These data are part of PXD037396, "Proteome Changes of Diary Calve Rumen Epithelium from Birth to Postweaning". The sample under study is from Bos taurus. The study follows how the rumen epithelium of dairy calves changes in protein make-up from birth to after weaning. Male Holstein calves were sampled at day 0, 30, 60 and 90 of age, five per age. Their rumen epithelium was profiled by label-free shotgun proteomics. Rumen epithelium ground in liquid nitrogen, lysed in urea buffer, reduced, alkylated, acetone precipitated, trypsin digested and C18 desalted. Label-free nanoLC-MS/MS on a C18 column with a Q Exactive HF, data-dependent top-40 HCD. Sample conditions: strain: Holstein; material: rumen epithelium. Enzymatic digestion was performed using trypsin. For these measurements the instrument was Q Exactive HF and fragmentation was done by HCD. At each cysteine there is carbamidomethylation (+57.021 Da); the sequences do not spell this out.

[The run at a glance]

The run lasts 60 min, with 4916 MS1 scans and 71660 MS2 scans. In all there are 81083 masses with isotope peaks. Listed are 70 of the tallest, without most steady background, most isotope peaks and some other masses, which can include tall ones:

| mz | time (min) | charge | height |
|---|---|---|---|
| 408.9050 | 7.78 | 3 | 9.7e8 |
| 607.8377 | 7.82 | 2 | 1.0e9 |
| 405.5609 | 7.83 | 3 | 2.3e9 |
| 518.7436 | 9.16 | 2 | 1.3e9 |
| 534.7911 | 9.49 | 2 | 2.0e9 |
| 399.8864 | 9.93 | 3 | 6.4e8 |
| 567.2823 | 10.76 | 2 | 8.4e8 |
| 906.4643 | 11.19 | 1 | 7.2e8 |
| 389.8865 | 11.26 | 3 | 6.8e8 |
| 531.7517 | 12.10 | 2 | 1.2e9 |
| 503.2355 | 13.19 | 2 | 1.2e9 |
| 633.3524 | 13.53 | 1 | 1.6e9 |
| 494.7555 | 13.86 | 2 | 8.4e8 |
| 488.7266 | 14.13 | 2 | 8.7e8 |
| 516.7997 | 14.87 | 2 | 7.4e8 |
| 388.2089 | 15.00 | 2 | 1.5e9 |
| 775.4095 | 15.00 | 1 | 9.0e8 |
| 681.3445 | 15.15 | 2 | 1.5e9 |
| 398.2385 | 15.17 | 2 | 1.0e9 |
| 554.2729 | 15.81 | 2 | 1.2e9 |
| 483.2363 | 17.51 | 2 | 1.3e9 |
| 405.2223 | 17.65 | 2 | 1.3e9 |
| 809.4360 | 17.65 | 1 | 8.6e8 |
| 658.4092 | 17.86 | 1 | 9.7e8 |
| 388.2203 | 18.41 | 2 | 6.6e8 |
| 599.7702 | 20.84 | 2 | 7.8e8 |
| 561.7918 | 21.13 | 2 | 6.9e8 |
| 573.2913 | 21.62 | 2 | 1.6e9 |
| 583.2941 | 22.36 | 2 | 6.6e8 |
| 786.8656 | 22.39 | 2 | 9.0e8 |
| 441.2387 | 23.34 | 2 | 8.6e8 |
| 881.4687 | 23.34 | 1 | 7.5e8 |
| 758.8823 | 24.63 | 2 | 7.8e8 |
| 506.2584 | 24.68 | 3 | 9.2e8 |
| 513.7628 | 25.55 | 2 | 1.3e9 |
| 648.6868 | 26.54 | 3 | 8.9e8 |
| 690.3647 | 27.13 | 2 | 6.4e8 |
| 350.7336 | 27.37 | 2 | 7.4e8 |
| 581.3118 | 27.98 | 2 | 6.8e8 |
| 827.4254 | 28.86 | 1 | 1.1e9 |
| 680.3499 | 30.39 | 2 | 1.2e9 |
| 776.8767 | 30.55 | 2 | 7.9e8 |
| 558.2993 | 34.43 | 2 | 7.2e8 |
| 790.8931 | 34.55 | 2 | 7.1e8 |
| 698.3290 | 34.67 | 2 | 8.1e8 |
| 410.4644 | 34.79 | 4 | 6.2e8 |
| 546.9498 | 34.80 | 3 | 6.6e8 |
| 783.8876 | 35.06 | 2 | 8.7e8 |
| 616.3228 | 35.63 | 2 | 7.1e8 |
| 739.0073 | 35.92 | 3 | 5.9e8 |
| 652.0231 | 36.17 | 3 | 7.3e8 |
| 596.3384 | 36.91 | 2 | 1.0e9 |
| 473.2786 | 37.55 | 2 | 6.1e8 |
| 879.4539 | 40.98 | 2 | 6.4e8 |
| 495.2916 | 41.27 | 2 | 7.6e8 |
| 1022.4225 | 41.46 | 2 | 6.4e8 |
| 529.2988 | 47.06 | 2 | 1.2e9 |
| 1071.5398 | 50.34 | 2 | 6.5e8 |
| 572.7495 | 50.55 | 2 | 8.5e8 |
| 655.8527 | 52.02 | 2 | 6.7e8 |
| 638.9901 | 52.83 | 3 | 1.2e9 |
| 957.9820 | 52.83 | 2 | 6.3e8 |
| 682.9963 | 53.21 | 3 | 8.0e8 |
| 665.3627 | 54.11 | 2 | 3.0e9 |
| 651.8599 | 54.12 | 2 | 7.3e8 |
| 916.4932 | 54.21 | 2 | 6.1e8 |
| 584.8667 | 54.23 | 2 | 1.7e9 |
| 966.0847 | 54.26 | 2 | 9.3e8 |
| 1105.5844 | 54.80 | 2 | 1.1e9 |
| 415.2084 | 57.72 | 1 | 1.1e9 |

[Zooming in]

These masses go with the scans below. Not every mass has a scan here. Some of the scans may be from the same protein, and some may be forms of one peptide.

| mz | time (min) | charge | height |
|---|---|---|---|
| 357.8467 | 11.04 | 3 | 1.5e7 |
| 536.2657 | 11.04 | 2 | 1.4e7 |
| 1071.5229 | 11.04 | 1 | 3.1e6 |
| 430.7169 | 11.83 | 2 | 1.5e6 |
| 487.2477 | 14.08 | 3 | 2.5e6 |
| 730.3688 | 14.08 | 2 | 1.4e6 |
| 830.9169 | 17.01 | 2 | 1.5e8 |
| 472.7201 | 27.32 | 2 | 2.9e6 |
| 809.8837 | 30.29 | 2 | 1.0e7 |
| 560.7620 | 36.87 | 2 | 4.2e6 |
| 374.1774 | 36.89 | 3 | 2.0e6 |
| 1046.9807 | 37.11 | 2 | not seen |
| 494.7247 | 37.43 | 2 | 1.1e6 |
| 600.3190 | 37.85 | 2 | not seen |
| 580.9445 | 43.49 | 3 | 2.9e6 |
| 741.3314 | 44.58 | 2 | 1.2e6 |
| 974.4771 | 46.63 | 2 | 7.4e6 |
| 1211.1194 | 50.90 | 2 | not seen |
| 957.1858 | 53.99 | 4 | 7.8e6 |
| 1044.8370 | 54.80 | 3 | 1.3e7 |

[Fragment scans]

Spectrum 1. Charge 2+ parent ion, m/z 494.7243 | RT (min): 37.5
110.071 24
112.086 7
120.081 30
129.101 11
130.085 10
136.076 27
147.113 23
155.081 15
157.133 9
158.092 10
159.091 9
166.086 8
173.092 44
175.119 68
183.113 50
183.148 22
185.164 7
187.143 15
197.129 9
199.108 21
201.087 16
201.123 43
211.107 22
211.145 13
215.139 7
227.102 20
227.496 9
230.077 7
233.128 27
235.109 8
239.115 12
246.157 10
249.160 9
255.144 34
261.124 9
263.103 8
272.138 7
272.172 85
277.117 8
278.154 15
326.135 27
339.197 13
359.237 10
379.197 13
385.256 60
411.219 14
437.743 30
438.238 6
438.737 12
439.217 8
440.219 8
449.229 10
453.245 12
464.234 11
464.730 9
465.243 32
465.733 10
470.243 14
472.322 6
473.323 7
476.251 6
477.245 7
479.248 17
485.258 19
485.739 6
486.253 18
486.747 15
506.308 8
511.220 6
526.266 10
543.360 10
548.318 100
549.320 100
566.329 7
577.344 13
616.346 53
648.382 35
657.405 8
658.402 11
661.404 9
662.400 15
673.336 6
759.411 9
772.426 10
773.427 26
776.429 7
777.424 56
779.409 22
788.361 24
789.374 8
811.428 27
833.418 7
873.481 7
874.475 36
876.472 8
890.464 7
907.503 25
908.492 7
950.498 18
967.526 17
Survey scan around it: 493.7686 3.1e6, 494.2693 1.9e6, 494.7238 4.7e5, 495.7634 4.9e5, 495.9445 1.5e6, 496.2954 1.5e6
What each peak is: 120.081: immonium F | 129.101: y1-H2O | 130.085: y1-NH3 | 147.113: y1 | 173.092: a2 | 201.087: b2 | 261.124: y2-NH3 | 278.154: y2 | 379.197: y3 | 526.266: y4 | 673.336: y5 | 788.361: y6
Peptide: AEDFFTMK - fairly confident
Probably mixed in: LPEAAFLAR (2+), giving 175.119: y1 | 211.145: b2 | 246.157: y2 | 359.237: y3 | 506.308: y4 | 577.344: y5 | 648.382: y6 | 777.424: y7 | 874.475: y8

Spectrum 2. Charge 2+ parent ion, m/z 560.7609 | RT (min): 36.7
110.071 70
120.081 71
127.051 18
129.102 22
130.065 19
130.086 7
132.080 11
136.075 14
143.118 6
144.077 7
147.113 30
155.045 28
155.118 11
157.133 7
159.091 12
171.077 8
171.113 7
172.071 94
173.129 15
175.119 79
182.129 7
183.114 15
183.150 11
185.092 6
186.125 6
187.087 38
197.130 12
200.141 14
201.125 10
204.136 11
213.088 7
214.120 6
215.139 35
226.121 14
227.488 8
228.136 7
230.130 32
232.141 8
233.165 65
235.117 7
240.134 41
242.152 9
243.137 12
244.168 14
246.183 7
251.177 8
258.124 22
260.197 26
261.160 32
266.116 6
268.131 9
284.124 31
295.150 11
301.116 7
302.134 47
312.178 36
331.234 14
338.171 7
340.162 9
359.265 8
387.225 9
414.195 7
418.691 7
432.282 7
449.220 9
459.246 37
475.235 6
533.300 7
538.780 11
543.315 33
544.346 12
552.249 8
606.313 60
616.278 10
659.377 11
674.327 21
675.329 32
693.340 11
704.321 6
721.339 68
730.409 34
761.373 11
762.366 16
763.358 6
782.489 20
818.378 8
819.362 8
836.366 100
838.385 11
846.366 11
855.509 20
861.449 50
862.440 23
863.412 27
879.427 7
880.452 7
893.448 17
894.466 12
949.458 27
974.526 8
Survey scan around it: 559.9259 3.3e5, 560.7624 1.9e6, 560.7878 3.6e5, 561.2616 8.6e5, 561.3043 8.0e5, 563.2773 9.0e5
What each peak is: 110.071: immonium H | 120.081: immonium F | 144.077: a2 | 155.045: b2-NH3 | 172.071: b2 | 175.119: y1 | 268.131: b3-NH3 | 295.150: y2-NH3 | 312.178: y2 | 418.691: y6(2+) | 459.246: y3 | 475.235: y7(2+) | 552.249: precursor-NH3(2+) | 606.313: y4 | 704.321: y5-NH3 | 721.339: y5 | 836.366: y6 | 949.458: y7
Peptide: GNLDDFFHR - confident

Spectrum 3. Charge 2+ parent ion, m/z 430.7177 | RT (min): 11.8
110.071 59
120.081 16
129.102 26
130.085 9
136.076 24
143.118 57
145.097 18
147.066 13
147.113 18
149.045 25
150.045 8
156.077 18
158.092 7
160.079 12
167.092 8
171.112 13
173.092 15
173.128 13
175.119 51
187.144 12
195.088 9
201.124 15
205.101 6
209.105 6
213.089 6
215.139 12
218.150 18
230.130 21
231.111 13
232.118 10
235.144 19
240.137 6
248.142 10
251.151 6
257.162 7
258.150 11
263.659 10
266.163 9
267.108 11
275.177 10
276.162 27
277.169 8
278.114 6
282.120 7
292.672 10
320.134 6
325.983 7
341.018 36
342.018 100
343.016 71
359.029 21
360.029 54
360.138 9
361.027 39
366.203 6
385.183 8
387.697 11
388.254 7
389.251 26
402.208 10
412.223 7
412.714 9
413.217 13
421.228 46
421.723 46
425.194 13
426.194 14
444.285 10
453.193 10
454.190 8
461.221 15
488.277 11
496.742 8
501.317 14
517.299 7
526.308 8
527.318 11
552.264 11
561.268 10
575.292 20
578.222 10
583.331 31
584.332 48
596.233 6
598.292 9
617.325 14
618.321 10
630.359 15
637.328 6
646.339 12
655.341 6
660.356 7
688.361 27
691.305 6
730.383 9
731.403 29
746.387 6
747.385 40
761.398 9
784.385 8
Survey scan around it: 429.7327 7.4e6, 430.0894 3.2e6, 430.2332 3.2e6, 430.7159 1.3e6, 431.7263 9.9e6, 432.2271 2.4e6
What each peak is: nothing assigned
Peptide: unidentified

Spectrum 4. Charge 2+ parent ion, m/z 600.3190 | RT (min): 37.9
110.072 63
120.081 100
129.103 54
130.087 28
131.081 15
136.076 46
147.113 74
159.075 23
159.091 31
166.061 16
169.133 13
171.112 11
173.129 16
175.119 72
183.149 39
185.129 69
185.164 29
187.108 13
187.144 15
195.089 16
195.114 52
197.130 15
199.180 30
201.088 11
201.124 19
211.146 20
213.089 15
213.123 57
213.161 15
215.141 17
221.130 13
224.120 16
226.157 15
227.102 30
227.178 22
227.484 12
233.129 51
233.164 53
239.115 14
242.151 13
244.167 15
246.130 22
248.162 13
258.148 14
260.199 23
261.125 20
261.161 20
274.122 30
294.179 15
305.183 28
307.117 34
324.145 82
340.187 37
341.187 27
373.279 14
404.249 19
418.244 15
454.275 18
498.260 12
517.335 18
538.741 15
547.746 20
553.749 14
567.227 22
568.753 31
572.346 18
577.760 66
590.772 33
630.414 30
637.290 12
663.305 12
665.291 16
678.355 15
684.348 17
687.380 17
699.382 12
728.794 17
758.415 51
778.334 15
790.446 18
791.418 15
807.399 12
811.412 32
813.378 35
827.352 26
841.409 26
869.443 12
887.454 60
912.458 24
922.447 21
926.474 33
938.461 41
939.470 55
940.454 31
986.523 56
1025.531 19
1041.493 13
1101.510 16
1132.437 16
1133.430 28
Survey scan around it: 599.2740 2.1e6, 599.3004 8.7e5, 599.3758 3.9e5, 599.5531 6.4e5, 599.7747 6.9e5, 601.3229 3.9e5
What each peak is: 120.081: immonium F | 129.103: y1-H2O | 130.087: y1-NH3 | 147.113: y1 | 233.164: a2 | 260.199: y2 | 261.161: b2 | 373.279: y3 | 811.412: y7 | 827.352: b7 | 922.447: y8-NH3 | 939.470: y8 | 940.454: b8
Peptide: FLQASEELLK + a sodium ion in place of a proton (+21.982 Da) (site open) - tentative

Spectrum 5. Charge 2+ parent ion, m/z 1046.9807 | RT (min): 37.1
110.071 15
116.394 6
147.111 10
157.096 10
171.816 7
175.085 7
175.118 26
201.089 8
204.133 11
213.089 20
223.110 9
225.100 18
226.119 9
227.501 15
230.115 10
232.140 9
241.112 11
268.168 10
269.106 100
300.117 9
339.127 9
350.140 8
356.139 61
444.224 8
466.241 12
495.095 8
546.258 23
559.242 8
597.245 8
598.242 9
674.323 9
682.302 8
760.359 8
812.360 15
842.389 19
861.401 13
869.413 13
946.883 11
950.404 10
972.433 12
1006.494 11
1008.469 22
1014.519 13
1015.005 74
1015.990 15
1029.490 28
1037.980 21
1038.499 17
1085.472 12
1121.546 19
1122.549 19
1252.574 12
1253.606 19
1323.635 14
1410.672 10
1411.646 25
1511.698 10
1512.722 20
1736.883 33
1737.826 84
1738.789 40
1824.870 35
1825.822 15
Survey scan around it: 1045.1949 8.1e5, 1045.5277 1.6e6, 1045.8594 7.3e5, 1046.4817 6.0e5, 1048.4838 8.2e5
What each peak is: 110.071: immonium H | 175.118: y1 | 225.100: internal-HS | 232.140: y2 | 241.112: a2 | 269.106: b2 | 356.139: b3 | 546.258: y5 | 760.359: y7 | 812.360: y15-NH3(2+) | 861.401: y8 | 869.413: y16(2+) | 972.433: y18-H2O(2+) | 1008.469: y9 | 1037.980: precursor-H2O(2+) | 1085.472: b10 | 1121.546: y10 | 1122.549: y10 M+1 | 1252.574: y11 | 1323.635: y12 | 1410.672: y13 | 1511.698: y14 | 1737.826: y16 | 1824.870: y17
Peptide: MHSPQ(deam)TSAMLFTVDNEAGR - fairly confident or MHSPQTSAMLFTVDNEAGR as its M+1 isotope - doubtful

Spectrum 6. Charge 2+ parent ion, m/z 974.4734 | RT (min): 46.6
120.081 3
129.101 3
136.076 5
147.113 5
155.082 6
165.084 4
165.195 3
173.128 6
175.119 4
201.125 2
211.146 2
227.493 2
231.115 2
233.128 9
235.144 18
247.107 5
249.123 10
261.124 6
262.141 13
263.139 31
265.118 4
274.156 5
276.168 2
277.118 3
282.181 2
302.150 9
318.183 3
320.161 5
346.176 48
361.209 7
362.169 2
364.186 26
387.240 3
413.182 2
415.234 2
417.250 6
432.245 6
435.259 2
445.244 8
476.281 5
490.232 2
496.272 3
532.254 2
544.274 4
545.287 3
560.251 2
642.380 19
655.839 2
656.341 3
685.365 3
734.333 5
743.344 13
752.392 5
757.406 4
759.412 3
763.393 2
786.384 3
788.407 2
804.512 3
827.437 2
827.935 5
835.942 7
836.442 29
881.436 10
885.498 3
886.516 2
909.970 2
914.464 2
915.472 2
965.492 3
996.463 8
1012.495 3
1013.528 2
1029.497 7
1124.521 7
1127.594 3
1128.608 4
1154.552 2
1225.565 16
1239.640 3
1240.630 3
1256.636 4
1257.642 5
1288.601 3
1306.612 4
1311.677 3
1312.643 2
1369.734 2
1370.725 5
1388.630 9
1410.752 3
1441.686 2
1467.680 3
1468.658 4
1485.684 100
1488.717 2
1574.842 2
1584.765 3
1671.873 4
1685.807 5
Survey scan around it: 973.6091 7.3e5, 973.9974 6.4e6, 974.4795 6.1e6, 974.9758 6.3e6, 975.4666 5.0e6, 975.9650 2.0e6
What each peak is: 120.081: immonium F | 136.076: immonium Y | 173.128: internal-TV-CO | 175.119: y1 | 201.125: internal-TV | 233.128: internal-PY-CO | 235.144: a2 | 247.107: internal-YT-H2O | 261.124: internal-PY | 263.139: b2 | 265.118: internal-YT | 276.168: y2 | 346.176: b3-H2O | 362.169: internal-PYT | 364.186: b3 | 445.244: b4-H2O | 476.281: y4 | 490.232: internal-PYTQ | 743.344: y12(2+) | 752.392: y6 | 881.436: y7 | 996.463: y8 | 1124.521: y9 | 1225.565: y10 | 1388.630: y11 | 1467.680: y12-H2O | 1468.658: y12-NH3 | 1485.684: y12 | 1584.765: y13 | 1685.807: y14
Peptide: VYTVPYTQDEFESITR - confident
Probably mixed in: EFPGFLENQKDPLAVDK (2+), giving 147.113: y1 | 262.141: y2 | 277.118: b2 | 361.209: y3 | 432.245: y4 | 642.380: y6 | 757.406: y7 | 885.498: y8 | 1369.734: y12

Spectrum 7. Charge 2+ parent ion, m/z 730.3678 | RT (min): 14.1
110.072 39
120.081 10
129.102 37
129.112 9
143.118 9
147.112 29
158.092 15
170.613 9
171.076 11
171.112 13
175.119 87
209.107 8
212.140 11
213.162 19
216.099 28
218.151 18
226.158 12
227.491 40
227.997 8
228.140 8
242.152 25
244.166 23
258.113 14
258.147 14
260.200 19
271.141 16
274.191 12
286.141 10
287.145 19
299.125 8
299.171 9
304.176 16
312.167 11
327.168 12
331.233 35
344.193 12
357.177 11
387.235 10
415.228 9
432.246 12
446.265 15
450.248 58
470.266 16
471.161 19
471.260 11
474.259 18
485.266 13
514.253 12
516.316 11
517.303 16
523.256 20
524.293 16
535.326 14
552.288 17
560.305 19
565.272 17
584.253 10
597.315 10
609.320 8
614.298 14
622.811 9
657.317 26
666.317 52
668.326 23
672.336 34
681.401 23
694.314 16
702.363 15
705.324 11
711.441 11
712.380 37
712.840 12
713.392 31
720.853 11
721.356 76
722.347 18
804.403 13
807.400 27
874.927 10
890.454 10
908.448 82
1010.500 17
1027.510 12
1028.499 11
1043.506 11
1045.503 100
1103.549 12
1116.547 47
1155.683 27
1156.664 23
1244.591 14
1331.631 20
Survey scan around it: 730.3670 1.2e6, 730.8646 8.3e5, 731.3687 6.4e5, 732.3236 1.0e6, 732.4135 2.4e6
What each peak is: 110.072: immonium H | 120.081: immonium F | 129.112: immonium R | 158.092: y1-NH3 | 175.119: y1 | 216.099: internal-SQ | 327.168: b6(2+) | 344.193: b3 | 387.235: a4 | 415.228: b4 | 450.248: y3 | 514.253: y8-H2O(2+) | 523.256: y8(2+) | 524.293: a5 | 552.288: b5 | 565.272: y4 | 614.298: y10-NH3(2+) | 622.811: y10(2+) | 657.317: y11-H2O(2+) | 666.317: y11(2+) | 694.314: y5 | 721.356: precursor-H2O(2+) | 807.400: y6 | 908.448: y7 | 1010.500: b9 | 1045.503: y8 | 1116.547: y9 | 1244.591: y10 | 1331.631: y11
Peptide: KSQAHTLEDFQR - confident

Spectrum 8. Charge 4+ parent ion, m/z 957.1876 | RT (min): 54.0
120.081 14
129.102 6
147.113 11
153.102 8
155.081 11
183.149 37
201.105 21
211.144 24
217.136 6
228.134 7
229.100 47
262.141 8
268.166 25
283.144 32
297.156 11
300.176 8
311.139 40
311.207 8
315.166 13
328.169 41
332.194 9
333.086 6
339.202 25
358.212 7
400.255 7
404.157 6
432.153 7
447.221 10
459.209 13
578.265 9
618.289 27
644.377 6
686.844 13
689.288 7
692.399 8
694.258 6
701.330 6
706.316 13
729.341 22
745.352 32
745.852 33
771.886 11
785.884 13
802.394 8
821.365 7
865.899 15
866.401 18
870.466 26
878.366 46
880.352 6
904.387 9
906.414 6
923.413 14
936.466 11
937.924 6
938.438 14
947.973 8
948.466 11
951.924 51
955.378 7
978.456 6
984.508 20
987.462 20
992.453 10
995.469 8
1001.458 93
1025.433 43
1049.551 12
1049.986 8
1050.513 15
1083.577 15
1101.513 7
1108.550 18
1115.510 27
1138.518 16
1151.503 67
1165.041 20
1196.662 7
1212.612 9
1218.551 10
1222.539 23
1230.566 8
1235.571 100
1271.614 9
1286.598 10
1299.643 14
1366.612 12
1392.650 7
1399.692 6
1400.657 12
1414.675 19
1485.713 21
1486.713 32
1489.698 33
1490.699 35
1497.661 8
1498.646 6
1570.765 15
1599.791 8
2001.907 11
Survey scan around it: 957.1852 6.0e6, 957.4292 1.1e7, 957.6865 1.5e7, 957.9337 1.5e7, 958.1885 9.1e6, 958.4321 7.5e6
What each peak is: 120.081: immonium F | 129.102: y1-H2O | 147.113: y1 | 183.149: internal-PL-CO | 201.105: b2-H2O | 211.144: internal-PL | 229.100: internal-PM | 315.166: y3-NH3 | 328.169: internal-VPM | 332.194: b3 | 333.086: internal-CN(deam)G | 358.212: internal-PLF | 432.153: internal-CN(deam)GV | 447.221: y4 | 459.209: internal-PMVM | 578.265: y5 | 618.289: y11(2+) | 689.288: y6-NH3 | 706.316: y6 | 729.341: b14(2+) | 785.884: b15(2+) | 865.899: b16(2+) | 866.401: b16(2+) M+1 | 878.366: y8 | 923.413: b17(2+) | 938.438: b9 | 951.924: b18(2+) | 992.453: b19-H2O(2+) | 995.469: b10 | 1001.458: b19(2+) | 1025.433: y9 | 1049.986: b20(2+) | 1108.550: b11 | 1115.510: b21(2+) | 1138.518: y10 | 1165.041: b22(2+) | 1218.551: y11-NH3 | 1230.566: b23(2+) | 1235.571: y11 | 1271.614: b12 | 1366.612: y12 | 1400.657: b13 | 1497.661: y13 | 1570.765: b15 | 2001.907: b19
Peptide: AFITHSGSHGIYEGICN(deam)GVPMVMMPLFGDQMDNAK - confident

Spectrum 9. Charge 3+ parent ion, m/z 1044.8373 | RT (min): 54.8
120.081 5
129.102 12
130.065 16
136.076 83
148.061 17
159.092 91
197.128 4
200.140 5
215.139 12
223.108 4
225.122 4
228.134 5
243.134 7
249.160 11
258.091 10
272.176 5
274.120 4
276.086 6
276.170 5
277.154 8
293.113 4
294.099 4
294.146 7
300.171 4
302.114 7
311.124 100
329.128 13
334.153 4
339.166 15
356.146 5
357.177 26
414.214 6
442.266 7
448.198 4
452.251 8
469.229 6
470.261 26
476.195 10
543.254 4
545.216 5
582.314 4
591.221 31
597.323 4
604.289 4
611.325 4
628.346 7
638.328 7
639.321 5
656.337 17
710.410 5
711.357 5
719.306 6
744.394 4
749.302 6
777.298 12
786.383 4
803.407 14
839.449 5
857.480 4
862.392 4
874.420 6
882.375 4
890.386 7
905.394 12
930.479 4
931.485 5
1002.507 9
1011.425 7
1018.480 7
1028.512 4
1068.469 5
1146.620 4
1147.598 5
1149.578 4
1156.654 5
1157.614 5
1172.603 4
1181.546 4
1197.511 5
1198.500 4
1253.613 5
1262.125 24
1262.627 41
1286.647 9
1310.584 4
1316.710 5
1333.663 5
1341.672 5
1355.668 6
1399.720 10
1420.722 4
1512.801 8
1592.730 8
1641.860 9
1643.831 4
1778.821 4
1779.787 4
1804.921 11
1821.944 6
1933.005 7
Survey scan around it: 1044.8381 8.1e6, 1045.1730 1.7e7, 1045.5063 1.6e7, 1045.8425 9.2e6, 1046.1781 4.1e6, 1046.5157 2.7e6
What each peak is: 120.081: immonium F | 136.076: immonium Y | 148.061: y1 | 159.092: immonium W | 200.140: internal-IN-CO | 215.139: a2 | 225.122: b2-H2O | 228.134: internal-IN | 243.134: b2 | 249.160: internal-IY-CO | 258.091: internal-PC | 272.176: internal-LW-CO | 274.120: internal-DW-CO | 276.170: internal-FK | 277.154: internal-IY | 293.113: y2-H2O | 300.171: internal-LW | 302.114: internal-DW | 311.124: y2 | 329.128: internal-PCA | 334.153: internal-WF | 339.166: b3-H2O | 356.146: internal-PEE | 357.177: b3 | 414.214: internal-NLW | 442.266: a4 | 452.251: b4-H2O | 469.229: internal-PEEL | 470.261: b4 | 476.195: internal-PCAF | 582.314: internal-PEELI | 591.221: internal-PCAFD | 628.346: a5 | 638.328: b5-H2O | 639.321: b5-NH3 | 656.337: b5 | 711.357: internal-PEELIE | 777.298: internal-PCAFDW | 786.383: b6-NH3 | 803.407: b6 | 931.485: b7 | 1157.614: b9 | 1253.613: b20-NH3(2+) | 1262.125: b20(2+) | 1262.627: b20(2+) M+1 | 1286.647: b10 | 1310.584: y10-H2O | 1399.720: b11 | 1512.801: b12 | 1641.860: b13 | 1804.921: b14 | 1933.005: b15
Peptide: EINLWFKPEELIEYKPCAFDWIYE - confident

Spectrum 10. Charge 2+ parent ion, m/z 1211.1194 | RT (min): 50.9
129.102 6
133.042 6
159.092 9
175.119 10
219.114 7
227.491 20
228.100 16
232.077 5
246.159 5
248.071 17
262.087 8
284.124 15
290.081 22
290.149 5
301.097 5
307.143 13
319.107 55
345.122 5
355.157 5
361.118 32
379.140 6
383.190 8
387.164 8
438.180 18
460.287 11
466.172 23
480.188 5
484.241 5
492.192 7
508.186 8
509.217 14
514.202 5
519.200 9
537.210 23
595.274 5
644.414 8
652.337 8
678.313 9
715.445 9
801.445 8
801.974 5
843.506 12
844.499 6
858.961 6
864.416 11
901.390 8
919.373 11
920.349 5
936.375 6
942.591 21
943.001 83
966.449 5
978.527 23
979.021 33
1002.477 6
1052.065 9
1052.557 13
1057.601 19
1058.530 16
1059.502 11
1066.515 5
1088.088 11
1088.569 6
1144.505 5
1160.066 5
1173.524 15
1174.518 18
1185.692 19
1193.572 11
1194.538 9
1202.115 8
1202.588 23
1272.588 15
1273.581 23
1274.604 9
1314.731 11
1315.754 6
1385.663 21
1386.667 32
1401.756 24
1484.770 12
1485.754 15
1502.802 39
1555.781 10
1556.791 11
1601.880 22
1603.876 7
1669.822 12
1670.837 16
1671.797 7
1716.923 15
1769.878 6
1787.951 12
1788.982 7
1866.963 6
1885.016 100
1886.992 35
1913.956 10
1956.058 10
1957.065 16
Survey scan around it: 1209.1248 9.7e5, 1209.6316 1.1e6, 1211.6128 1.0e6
What each peak is: 133.042: immonium C(cam) | 175.119: y1 | 219.114: internal-AF | 232.077: internal-CA | 246.159: y2 | 248.071: b2 | 284.124: internal-PAD | 290.149: internal-AFA | 301.097: b3-H2O | 319.107: b3 | 383.190: internal-PADV | 438.180: a4 | 460.287: y4 | 466.172: b4 | 484.241: internal-PADVT | 509.217: a5 | 519.200: b5-H2O | 537.210: b5 | 644.414: y6 | 715.445: y7 | 801.445: y15(2+) | 843.506: y8 | 858.961: y16(2+) | 901.390: b9-H2O | 942.591: y9 | 943.001: y18(2+) | 978.527: y19(2+) | 979.021: y19(2+) M+1 | 1052.065: y20(2+) | 1052.557: y20(2+) M+1 | 1057.601: y10 | 1185.692: y11 | 1202.115: precursor-H2O(2+) | 1202.588: precursor-NH3(2+) | 1314.731: y12 | 1401.756: y13 | 1502.802: y14 | 1601.880: y15 | 1716.923: y16 | 1787.951: y17 | 1866.963: y18-H2O | 1885.016: y18 | 1956.058: y19 | 1957.065: y19 M+1
Peptide: SCAFAPADVTSEKDVQAALTLAR - fairly confident

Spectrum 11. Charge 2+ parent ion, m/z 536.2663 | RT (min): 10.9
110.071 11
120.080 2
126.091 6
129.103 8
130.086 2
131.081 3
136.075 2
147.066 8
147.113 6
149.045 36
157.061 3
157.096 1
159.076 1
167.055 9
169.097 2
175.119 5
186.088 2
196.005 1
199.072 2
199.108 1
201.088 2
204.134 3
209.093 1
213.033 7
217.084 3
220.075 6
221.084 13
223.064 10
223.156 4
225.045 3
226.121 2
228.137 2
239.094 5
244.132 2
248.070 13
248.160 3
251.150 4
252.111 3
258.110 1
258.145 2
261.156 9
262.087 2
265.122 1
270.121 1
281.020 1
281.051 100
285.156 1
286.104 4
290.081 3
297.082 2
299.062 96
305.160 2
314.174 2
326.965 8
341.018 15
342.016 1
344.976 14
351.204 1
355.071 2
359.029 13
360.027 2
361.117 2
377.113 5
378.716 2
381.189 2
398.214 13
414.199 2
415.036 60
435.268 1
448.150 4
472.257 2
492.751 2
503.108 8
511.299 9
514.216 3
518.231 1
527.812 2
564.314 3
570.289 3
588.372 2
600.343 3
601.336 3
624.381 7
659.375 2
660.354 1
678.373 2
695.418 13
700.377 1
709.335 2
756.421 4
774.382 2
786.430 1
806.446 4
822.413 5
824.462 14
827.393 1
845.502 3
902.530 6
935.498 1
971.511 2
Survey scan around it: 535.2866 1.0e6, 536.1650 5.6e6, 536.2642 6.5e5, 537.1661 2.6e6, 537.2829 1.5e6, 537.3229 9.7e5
What each peak is: 110.071: immonium H | 129.103: y1-H2O | 130.086: y1-NH3 | 147.113: y1 | 220.075: a2 | 244.132: y2-NH3 | 248.070: b2 | 261.156: y2 | 377.113: b3 | 381.189: y3-NH3 | 398.214: y3 | 448.150: b4 | 492.751: y8(2+) | 511.299: y4 | 624.381: y5 | 695.418: y6 | 806.446: y7-H2O | 824.462: y7
Peptide: SCEALLHNK - confident

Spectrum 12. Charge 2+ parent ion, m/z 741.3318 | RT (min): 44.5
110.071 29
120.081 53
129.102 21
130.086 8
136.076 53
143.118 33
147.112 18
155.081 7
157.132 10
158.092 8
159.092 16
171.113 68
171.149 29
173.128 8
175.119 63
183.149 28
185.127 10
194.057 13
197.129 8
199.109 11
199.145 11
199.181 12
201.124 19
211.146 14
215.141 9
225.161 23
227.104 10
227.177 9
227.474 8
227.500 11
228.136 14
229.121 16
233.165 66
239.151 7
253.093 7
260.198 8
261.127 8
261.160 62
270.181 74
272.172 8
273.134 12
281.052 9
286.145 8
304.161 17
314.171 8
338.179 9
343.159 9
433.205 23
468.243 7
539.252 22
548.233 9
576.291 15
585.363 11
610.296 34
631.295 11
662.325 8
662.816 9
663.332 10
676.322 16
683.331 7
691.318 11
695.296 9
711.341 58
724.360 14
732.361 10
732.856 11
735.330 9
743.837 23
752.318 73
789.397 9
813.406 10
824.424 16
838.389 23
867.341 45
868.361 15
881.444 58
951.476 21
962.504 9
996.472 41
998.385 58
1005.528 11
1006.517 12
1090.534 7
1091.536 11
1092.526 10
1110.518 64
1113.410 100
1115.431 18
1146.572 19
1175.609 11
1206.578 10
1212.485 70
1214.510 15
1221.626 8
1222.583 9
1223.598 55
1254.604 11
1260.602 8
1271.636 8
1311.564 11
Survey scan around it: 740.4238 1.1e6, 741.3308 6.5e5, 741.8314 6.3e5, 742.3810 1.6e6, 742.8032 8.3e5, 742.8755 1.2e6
What each peak is: 120.081: immonium F | 143.118: a2 | 158.092: y1-NH3 | 171.113: b2 | 175.119: y1 | 270.181: b3 | 304.161: y2 | 314.171: internal-VVD | 433.205: y3 | 548.233: y4 | 695.296: y5 | 752.318: y6 | 867.341: y7 | 998.385: y8 | 1113.410: y9 | 1212.485: y10 | 1311.564: y11
Peptide: GLVVDMDGFDEER - confident

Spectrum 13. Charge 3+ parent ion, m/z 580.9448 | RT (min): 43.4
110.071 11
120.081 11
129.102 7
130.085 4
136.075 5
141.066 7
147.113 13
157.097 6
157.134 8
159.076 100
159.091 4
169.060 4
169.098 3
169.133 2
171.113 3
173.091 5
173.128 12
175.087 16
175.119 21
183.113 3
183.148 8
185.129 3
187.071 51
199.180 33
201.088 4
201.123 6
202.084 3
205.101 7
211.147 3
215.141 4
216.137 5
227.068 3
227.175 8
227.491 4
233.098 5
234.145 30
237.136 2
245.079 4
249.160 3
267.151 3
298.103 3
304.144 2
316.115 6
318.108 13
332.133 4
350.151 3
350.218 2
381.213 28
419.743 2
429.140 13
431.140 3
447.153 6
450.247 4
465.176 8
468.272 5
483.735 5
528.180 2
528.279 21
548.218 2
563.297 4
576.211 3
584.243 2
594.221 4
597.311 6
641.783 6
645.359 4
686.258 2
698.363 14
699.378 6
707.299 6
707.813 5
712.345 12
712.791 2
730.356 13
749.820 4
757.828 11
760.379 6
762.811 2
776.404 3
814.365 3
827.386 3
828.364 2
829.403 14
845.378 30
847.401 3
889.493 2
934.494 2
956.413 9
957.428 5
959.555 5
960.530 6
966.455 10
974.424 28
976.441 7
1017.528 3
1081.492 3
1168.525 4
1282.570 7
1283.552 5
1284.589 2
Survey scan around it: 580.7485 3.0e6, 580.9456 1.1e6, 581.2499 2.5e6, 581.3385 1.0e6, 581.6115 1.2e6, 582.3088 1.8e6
What each peak is: 110.071: immonium H | 120.081: immonium F | 175.119: y1 | 199.180: a2 | 227.175: b2 | 450.247: y3 | 483.735: y7(2+) | 597.311: y4 | 641.783: y10(2+) | 698.363: y5 | 707.299: y11(2+) | 757.828: y12(2+) | 814.365: y13(2+) | 829.403: y6 | 966.455: y7 | 1081.492: y8 | 1168.525: y9 | 1282.570: y10
Peptide: LLTMNSDHMTFFQR - confident

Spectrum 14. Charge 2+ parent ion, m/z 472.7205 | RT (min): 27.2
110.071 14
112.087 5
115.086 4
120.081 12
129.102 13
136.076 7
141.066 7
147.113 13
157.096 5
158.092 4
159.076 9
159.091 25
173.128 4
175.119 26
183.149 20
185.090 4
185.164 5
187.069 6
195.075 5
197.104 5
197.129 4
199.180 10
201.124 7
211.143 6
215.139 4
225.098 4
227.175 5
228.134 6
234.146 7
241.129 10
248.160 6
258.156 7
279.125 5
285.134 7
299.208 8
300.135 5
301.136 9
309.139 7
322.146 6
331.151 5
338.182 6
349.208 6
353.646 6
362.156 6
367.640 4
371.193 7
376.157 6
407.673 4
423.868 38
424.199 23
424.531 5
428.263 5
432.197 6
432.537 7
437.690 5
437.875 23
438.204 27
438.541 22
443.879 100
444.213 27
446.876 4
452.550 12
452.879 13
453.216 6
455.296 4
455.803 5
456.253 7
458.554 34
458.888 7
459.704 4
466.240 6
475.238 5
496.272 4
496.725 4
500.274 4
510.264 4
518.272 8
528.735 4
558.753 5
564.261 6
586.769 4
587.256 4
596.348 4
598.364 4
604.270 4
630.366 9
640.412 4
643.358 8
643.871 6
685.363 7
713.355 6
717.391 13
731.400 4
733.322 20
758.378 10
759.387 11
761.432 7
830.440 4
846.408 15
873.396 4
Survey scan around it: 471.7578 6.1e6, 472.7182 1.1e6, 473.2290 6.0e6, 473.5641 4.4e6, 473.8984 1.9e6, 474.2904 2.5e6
What each peak is: 120.081: immonium F | 129.102: y1-H2O | 147.113: y1 | 159.076: a2 | 187.069: b2 | 248.160: y2 | 349.208: y3 | 496.272: y4 | 758.378: y6 | 873.396: y7
Peptide: ADDFFTTK - fairly confident

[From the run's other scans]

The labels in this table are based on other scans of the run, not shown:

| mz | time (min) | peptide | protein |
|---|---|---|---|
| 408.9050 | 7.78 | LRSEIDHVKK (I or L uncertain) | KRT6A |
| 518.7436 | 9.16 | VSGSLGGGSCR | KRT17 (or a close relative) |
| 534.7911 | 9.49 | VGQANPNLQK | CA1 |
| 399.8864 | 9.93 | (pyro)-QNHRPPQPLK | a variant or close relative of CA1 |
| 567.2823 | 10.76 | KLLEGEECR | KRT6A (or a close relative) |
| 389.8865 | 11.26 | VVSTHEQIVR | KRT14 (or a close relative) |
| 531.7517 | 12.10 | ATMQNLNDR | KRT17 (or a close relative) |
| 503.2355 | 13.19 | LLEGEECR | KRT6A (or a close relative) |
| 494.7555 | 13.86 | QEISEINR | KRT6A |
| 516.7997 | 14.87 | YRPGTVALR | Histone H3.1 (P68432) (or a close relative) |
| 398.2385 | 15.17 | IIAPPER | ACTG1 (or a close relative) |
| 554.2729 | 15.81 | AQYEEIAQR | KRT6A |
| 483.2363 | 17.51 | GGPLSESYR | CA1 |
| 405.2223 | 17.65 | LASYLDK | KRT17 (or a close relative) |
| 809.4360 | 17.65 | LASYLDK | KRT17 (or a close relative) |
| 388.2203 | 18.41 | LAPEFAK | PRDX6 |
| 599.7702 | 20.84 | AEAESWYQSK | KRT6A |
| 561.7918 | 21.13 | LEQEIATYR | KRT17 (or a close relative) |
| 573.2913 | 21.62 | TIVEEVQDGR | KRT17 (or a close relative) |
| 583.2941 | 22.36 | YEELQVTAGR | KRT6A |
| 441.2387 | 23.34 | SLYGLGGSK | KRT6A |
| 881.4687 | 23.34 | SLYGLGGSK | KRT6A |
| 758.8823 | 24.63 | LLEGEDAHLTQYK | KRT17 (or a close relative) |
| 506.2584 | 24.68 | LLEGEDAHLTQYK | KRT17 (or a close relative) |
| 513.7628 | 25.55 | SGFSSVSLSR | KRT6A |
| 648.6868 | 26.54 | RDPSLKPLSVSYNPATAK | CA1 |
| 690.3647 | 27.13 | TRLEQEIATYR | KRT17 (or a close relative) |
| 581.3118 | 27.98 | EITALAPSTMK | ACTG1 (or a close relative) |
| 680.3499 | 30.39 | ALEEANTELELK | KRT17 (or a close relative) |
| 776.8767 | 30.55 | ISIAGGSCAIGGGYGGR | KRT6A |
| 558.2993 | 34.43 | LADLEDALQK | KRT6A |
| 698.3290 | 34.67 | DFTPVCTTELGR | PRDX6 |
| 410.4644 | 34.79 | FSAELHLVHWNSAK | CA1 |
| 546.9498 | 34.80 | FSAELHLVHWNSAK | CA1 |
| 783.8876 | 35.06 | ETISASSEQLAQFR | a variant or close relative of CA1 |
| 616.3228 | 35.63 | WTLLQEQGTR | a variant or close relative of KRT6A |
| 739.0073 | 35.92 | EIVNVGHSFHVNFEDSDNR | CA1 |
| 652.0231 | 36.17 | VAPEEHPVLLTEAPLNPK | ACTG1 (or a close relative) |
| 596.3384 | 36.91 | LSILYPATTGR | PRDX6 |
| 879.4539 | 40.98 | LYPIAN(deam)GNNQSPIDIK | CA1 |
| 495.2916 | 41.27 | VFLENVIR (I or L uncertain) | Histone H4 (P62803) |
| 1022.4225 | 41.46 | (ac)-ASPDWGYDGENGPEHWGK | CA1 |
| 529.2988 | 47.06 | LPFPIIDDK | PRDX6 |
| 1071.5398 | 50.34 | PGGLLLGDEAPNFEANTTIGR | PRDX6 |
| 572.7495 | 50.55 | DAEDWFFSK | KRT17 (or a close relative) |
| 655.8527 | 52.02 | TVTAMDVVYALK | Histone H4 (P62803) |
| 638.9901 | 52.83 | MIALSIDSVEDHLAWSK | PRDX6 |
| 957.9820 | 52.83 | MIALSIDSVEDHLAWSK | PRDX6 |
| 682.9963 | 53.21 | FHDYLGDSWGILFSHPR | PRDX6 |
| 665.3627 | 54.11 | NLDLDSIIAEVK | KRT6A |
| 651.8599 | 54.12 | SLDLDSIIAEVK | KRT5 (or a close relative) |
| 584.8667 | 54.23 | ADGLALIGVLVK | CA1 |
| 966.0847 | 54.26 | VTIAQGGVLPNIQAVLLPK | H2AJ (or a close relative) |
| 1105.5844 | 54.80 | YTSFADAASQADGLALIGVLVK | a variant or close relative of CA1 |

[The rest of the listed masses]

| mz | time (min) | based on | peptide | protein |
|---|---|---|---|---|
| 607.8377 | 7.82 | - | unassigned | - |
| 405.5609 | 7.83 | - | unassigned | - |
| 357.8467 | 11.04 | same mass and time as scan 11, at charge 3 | SCEALLHNK | UGT1A6 |
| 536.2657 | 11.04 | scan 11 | SCEALLHNK | UGT1A6 |
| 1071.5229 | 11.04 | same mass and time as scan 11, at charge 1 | SCEALLHNK | UGT1A6 |
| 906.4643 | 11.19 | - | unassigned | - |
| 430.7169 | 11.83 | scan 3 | unassigned | - |
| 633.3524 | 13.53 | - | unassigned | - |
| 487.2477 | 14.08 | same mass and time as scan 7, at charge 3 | KSQAHTLEDFQR | HSD17B10 |
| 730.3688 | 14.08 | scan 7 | KSQAHTLEDFQR | HSD17B10 |
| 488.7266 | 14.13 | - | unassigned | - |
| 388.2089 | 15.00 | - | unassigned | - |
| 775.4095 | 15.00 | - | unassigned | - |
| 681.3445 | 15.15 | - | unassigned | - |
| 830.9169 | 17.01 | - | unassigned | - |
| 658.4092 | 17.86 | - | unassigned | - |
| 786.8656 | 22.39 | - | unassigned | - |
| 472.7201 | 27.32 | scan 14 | ADDFFTTK | a variant or close relative of UGT1A6 |
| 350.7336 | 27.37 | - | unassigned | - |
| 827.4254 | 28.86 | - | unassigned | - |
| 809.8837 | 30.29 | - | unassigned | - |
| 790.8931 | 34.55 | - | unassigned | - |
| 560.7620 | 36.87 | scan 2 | GNLDDFFHR | FGA |
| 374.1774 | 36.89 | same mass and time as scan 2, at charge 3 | GNLDDFFHR | FGA |
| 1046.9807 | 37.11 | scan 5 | MHSPQ(deam)TSAMLFTVDNEAGR | AARS1 |
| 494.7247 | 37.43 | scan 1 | AEDFFTMK | a variant or close relative of UGT1A6 |
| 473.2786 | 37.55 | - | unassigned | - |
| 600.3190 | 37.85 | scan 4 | FLQASEELLK plus a sodium ion in place of a proton (+21.982 Da), site not determined (uncertain) | NME2, if the peptide is right |
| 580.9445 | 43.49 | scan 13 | LLTMNSDHMTFFQR | a variant or close relative of UGT1A6 |
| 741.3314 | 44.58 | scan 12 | GLVVDMDGFDEER | AARS1 |
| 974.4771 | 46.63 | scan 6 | VYTVPYTQDEFESITR | UGT1A6 |
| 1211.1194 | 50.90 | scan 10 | SCAFAPADVTSEKDVQAALTLAR | HSD17B10 |
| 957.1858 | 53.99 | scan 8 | AFITHSGSHGIYEGICN(deam)GVPMVMMPLFGDQMDNAK | UGT1A6 |
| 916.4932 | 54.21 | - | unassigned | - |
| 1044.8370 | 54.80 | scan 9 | EINLWFKPEELIEYKPCAFDWIYE | NME2 |
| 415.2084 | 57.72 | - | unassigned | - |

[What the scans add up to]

- Scans 1, 6, 8, 11, 13 and 14: 6 peptides of UDP-glucuronosyltransferase (UGT1A6, F6RHS8) or of its close relatives.
- Scans 5 and 12: 2 peptides of Alanine--tRNA ligase (AARS1, A0AAA9T5V4). These scans cover residues 500-512 and 947-965 of its 1035 residues.
- Scans 7 and 10: 2 peptides of 3-hydroxyacyl-CoA dehydrogenase type-2 (HSD17B10, O02691). These scans cover residues 57-79 and 105-116 of its 261 residues.